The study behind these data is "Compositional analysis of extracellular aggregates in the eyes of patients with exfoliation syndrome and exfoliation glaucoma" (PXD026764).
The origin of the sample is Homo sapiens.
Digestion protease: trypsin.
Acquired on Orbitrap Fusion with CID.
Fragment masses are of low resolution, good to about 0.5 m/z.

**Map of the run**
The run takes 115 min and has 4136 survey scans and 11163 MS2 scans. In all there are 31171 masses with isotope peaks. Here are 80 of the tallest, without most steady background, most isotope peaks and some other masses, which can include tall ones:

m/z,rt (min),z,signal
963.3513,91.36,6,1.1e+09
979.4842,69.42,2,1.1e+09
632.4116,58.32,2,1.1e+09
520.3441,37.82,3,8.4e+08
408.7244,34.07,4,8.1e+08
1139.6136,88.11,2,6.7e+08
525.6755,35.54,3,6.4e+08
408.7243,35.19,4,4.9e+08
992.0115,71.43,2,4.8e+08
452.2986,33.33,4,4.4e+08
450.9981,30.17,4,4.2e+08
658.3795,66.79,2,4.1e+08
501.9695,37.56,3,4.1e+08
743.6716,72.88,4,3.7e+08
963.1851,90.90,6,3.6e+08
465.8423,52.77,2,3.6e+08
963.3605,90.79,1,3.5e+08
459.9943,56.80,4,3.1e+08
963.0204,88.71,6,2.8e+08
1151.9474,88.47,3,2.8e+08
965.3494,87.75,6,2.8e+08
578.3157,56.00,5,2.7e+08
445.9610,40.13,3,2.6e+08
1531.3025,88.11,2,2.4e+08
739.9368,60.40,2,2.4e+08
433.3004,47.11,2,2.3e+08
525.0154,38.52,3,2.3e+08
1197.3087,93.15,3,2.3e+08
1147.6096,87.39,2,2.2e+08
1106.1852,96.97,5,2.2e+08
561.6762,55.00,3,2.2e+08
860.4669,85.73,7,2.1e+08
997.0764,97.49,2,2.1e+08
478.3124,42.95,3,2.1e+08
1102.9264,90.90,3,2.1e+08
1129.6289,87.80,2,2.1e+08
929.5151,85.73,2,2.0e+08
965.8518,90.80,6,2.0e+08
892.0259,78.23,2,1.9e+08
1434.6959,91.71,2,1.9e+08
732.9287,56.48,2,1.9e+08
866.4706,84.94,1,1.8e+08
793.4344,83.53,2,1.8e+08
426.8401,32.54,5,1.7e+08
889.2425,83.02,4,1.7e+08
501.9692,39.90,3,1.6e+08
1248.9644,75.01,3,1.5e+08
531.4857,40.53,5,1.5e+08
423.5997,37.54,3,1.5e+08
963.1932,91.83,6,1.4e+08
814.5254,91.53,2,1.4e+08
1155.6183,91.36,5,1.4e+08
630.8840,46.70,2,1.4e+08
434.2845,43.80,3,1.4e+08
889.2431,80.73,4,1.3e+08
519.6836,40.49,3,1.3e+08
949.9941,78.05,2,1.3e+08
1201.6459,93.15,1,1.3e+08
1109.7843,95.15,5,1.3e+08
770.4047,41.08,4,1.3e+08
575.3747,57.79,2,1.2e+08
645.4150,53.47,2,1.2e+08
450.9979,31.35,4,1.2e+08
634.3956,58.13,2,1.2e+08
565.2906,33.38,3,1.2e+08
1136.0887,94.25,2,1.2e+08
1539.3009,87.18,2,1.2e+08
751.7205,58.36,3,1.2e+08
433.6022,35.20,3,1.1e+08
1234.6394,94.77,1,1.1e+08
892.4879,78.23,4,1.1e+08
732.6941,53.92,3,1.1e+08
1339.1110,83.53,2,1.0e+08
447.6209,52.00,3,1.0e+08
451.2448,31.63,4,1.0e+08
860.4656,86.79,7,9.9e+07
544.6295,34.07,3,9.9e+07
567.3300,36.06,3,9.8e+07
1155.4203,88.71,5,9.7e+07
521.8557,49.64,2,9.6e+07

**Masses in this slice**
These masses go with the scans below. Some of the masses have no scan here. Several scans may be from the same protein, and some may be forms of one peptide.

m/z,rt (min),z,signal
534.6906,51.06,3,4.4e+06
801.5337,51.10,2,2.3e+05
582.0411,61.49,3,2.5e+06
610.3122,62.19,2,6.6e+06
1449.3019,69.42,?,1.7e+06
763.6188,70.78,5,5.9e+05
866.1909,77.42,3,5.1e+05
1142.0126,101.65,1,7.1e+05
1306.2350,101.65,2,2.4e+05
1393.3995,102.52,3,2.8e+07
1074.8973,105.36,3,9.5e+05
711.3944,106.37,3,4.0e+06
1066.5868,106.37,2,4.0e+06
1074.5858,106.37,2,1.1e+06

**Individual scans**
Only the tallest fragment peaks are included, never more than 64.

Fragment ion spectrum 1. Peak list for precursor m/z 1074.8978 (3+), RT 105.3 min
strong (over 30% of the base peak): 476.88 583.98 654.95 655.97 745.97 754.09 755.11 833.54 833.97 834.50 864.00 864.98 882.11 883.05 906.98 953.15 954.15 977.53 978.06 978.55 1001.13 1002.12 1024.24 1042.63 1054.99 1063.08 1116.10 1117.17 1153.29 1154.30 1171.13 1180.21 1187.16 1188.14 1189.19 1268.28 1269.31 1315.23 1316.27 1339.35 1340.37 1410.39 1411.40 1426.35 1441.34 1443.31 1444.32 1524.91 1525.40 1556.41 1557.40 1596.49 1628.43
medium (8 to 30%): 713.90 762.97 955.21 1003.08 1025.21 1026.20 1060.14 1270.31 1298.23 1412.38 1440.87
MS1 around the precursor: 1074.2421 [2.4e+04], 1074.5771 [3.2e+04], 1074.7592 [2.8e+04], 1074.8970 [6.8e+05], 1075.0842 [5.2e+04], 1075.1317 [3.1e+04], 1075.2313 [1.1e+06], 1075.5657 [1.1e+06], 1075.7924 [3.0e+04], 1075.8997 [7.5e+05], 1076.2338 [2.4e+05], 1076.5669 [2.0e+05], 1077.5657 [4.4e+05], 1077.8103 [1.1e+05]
Peptide matches:
- (tmt)-ILQAVQAAEDAAGQALQQADHTW(diox)ATVVR 0.80
From: Laminin subunit alpha-5 (LAMA5, O15230), if the peptide is right
Labelled peaks:
mz,ion
583.98,b3
654.95,b4
655.97,b4 isotope
754.09,b5
755.11,b5 isotope
762.97,y6
833.97,b15 2+
864.00,y7
864.98,y7 isotope
882.11,b6
883.05,b6 isotope
906.98,y16 2+
953.15,b7
978.06,y18 2+
1001.13,y8
1002.12,y8 isotope
1024.24,b8
1025.21,b8 isotope
1026.20,y19-H2O 2+
1116.10,y9
1153.29,b9
1154.30,b9 isotope
1171.13,y22 2+
1180.21,b21 2+
1187.16,y10
1188.14,y10 isotope
1268.28,b10
1269.31,b10 isotope
1298.23,y11-NH3
1315.23,y11
1339.35,b11 or b23 2+
1410.39,b12
1411.40,b12 isotope
1440.87,y27 2+
1443.31,y12
1444.32,y12 isotope
1524.91,b27 2+
1556.41,y13
1557.40,y13 isotope

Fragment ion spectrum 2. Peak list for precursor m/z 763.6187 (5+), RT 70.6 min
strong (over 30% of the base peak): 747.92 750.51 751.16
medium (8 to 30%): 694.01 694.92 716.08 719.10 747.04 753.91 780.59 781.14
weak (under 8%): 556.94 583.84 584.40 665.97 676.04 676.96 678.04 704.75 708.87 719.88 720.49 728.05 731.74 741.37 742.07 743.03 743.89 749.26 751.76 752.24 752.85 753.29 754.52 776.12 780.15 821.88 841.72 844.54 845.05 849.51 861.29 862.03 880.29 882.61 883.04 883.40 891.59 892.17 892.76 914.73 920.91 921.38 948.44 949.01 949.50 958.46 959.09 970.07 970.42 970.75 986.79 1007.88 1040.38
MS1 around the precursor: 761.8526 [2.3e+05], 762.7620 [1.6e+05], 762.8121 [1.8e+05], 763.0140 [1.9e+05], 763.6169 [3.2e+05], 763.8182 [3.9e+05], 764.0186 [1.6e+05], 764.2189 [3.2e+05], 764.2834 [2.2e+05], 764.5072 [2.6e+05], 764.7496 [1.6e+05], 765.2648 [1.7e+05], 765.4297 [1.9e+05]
Peptide matches: unassigned

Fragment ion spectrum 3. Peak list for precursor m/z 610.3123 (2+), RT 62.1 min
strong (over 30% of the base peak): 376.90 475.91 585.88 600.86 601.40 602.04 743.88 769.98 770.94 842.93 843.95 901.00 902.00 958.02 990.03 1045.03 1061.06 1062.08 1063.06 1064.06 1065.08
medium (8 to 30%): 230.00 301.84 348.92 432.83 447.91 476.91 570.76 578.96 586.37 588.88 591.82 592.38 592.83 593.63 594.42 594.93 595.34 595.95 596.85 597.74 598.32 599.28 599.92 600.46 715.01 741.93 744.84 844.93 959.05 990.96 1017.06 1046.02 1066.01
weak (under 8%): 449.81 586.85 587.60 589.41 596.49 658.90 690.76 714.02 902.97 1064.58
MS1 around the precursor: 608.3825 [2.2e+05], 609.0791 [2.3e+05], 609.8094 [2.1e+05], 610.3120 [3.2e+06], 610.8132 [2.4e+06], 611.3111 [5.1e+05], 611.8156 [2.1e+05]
Peptide matches:
- (tmt)-FVMYMGSR 0.95
From: Laminin subunit alpha-5 (LAMA5, O15230)
Labelled peaks:
mz,ion
301.84,y3-NH3
348.92,a1
376.90,b1
432.83,y4-NH3
447.91,a2
449.81,y4
475.91,b2
476.91,b2 isotope
578.96,a3
588.88,b3-H2O
594.93,y5-H2O
600.86,precursor-H2O 2+
743.88,y6
744.84,y6 isotope
769.98,b4
770.94,b4 isotope
842.93,y7
843.95,y7 isotope
901.00,b5
902.00,b5 isotope
958.02,b6
959.05,b6 isotope
1045.03,b7
1046.02,b7 isotope

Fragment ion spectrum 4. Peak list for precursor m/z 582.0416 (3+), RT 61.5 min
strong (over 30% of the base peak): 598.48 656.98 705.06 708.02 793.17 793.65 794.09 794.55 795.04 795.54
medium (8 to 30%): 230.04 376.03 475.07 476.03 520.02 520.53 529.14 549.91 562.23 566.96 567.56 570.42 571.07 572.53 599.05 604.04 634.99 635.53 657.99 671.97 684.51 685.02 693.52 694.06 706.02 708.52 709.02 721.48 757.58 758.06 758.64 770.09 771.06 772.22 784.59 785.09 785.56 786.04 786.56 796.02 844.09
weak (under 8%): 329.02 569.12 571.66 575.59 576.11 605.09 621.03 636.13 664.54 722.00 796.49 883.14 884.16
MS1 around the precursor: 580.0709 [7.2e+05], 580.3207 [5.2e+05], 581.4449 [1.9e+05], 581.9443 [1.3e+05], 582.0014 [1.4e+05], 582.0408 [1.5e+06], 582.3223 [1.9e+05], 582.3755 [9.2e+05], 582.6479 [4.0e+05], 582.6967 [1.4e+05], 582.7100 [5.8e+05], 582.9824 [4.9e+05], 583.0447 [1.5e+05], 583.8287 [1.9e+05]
Peptide matches:
- (tmt)-VSLQLLRTEVK(tmt) 0.99
From: Laminin subunit alpha-5 (LAMA5, O15230)
Labelled peaks:
mz,ion
329.02,b1
376.03,y1
475.07,y2
476.03,y2 isotope
520.02,b7 2+
529.14,b3
604.04,y3
605.09,y3 isotope
656.98,b4
657.99,b4 isotope
664.54,y9 2+
685.02,b10 2+
705.06,y4
706.02,y4 isotope
708.02,y10 2+
770.09,b5
771.06,b5 isotope
883.14,b6

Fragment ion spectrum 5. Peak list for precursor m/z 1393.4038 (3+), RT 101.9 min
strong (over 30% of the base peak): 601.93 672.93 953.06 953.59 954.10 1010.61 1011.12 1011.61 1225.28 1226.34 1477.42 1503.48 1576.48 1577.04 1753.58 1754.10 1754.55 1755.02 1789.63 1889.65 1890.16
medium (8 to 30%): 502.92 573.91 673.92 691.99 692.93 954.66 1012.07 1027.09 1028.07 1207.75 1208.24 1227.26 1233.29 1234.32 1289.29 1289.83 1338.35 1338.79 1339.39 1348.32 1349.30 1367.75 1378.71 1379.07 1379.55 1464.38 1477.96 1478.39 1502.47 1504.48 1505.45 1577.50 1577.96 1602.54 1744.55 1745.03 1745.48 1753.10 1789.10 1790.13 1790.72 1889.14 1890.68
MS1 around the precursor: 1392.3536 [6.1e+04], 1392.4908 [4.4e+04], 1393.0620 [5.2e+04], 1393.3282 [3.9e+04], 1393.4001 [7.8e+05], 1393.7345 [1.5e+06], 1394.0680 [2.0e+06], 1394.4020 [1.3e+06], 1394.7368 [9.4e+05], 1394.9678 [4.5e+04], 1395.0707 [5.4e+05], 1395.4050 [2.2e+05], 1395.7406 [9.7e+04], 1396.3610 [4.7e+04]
Peptide matches:
- (tmt)-GDTVAPGAEGLLNLRPDDFVFYVGGYPSTFTPPPLLR 0.90
From: Laminin subunit alpha-5 (LAMA5, O15230)
Labelled peaks:
mz,ion
502.92,b3
573.91,a4
601.93,b4
672.93,b5
673.92,b5 isotope
691.99,y6
692.93,y6 isotope
953.59,b17 2+
1011.12,b18 2+
1027.09,b9
1028.07,b9 isotope
1207.75,b21 2+
1208.24,y11-NH3
1225.28,y11
1226.34,y11 isotope
1289.29,b22 2+
1338.79,b23 2+
1477.42,b26 2+
1502.47,y14
1503.48,y14 isotope
1576.48,y28 2+
1753.58,y32 2+
1789.10,y33 2+
1889.65,b34 2+

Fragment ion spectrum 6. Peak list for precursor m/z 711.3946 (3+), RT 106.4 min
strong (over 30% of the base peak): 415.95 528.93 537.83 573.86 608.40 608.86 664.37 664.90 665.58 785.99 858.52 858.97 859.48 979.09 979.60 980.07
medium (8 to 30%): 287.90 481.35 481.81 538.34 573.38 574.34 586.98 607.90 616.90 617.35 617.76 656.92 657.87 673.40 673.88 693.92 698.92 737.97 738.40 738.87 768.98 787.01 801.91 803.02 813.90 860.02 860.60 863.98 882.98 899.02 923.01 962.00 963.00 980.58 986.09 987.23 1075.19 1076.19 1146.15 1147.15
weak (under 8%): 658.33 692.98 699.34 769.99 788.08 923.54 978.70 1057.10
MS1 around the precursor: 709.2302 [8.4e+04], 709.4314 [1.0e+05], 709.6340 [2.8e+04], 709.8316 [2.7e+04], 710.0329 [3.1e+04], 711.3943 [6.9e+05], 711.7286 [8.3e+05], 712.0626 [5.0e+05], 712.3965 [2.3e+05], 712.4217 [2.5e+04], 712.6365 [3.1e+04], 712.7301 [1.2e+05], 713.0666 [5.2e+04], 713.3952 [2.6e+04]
Peptide matches:
- (tmt)-EELMMVLASLEQLQIR 0.90
From: Laminin subunit alpha-5 (LAMA5, O15230)
Labelled peaks:
mz,ion
287.90,y2
415.95,y3
528.93,y4
573.86,b8 2+
607.90,b9-H2O 2+
616.90,b9 2+
656.92,y5
664.37,b10-H2O 2+
673.40,b10 2+
737.97,b11 2+
768.98,y6-NH3
769.99,y6-NH3 isotope
785.99,y6
787.01,y6 isotope
858.52,b13 2+
923.01,b14 2+
962.00,b6
963.00,b6 isotope
979.60,b15 2+
986.09,y8
987.23,y8 isotope
1075.19,b7
1076.19,b7 isotope
1146.15,b8
1147.15,b8 isotope

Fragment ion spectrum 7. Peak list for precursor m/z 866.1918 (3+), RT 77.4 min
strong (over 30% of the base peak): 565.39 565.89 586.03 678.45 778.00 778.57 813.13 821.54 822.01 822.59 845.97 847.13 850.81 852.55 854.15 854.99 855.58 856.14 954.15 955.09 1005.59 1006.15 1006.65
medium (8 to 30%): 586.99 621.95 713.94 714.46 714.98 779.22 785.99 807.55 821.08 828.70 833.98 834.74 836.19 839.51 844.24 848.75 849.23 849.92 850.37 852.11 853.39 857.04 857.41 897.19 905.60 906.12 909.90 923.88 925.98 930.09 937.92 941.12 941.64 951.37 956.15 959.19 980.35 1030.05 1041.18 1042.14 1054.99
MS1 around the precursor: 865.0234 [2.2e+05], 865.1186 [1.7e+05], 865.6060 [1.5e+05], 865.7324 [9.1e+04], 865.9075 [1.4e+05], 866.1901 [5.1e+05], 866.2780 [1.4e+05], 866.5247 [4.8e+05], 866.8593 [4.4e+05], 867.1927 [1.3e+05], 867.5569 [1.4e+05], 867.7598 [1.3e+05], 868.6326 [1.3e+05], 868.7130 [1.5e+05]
Peptide matches:
- (tmt)-VSEIK(tmt)DILAQSPAAEPLK(tmt) 0.99
From: Laminin subunit beta-1 (LAMB1, P07942)
Labelled peaks:
mz,ion
586.03,y3
586.99,y3 isotope
714.46,b9 2+
714.98,y4
778.00,b10 2+
821.54,b11 2+
954.15,y7
955.09,y7 isotope
1006.15,b15 2+
1041.18,y8

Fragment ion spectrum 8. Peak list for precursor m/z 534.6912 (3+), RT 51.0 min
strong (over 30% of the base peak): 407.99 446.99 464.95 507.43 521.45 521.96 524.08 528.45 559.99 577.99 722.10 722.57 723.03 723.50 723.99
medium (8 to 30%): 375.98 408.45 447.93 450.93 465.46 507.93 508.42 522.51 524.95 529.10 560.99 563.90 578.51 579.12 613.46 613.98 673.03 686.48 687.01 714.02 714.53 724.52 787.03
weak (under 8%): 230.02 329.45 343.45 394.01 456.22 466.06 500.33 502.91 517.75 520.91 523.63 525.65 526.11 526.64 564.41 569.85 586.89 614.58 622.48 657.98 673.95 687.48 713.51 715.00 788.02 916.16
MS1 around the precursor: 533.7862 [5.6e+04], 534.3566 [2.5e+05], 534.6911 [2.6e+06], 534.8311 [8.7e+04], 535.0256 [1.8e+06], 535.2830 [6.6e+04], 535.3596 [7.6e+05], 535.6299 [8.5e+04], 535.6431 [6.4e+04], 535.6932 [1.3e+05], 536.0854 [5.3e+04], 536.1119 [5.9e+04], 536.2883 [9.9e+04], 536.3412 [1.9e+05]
Peptide matches:
- (tmt)-K(tmt)VENLIAK(tmt) 0.99
From: Laminin subunit beta-1 (LAMB1, P07942)
Labelled peaks:
mz,ion
343.45,b2 2+
375.98,y1
394.01,y5 2+
407.99,b3 2+
446.99,y2
447.93,y2 isotope
464.95,b4 2+
507.93,y7 2+
521.45,b5 2+
528.45,precursor-H2O 3+
559.99,y3
560.99,y3 isotope
577.99,b6 2+
613.46,b7 2+
673.03,y4
673.95,y4 isotope
787.03,y5
788.02,y5 isotope
916.16,y6

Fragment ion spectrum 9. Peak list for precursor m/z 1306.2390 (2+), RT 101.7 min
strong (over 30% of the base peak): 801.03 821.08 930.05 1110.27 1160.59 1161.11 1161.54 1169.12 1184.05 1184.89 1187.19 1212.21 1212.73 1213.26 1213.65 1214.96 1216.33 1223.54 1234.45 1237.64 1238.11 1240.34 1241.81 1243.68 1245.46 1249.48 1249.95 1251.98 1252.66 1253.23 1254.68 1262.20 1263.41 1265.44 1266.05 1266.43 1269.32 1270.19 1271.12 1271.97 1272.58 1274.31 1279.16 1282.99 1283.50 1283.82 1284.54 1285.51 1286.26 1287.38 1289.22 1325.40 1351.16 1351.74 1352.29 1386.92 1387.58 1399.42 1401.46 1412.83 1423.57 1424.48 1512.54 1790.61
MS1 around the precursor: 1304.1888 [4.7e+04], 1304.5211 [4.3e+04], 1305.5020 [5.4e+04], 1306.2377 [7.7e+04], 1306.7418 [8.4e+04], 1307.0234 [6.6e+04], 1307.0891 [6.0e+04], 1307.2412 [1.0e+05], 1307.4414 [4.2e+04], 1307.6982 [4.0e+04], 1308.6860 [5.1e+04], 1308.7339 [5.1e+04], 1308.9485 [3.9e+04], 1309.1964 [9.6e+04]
Peptide matches: no reliable match

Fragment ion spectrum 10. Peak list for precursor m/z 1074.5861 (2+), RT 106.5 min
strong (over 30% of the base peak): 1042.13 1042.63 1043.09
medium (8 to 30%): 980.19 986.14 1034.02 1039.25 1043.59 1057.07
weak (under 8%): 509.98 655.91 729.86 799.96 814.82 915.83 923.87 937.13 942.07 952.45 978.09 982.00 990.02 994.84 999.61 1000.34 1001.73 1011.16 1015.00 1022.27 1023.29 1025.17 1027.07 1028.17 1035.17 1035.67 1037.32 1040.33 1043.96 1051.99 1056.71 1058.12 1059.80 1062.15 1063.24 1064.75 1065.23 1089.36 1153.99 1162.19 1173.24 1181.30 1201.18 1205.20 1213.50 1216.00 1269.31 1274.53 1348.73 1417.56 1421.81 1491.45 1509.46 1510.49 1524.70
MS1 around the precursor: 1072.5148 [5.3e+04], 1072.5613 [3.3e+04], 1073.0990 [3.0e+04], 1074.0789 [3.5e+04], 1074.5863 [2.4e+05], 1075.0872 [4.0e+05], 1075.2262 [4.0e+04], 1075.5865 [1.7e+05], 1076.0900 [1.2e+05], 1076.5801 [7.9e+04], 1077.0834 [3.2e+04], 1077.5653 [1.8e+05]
Peptide matches:
- (tmt)-EELMM(ox)VLASLEQLQIR 0.50
- (tmt)-EELM(ox)MVLASLEQLQIR 0.40
From: Laminin subunit alpha-5 (LAMA5, O15230)
Labelled peaks, assuming the first: no assignments

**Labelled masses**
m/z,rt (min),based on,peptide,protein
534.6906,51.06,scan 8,(tmt)-K(tmt)VENLIAK(tmt),LAMB1
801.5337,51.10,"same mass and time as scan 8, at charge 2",(tmt)-K(tmt)VENLIAK(tmt),LAMB1
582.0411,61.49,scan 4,(tmt)-VSLQLLRTEVK(tmt),LAMA5
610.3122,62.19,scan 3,(tmt)-FVMYMGSR,LAMA5
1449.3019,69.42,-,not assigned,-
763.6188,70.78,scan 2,not assigned,-
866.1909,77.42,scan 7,(tmt)-VSEIK(tmt)DILAQSPAAEPLK(tmt),LAMB1
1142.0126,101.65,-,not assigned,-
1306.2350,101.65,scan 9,not assigned,-
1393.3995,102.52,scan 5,(tmt)-GDTVAPGAEGLLNLRPDDFVFYVGGYPSTFTPPPLLR,LAMA5
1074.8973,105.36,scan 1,(tmt)-ILQAVQAAEDAAGQALQQADHTW(diox)ATVVR (uncertain),"LAMA5, if the peptide is right"
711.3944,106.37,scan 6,(tmt)-EELMMVLASLEQLQIR,LAMA5
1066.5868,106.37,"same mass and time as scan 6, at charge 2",(tmt)-EELMMVLASLEQLQIR,LAMA5
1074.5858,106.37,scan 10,(tmt)-EELMM(ox)VLASLEQLQIR (site uncertain),LAMA5

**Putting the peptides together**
- Scans 3, 4, 5, 6 and 10: 4 peptides of Laminin subunit alpha-5 (LAMA5, O15230). These scans cover residues 1781-1796, 2781-2788, 2856-2892 and 3181-3191 of its 3695 residues. Scan 1 may belong here too.
- Scans 7 and 8: 2 peptides of Laminin subunit beta-1 (LAMB1, P07942). These scans cover residues 1227-1244 and 1700-1707 of its 1786 residues.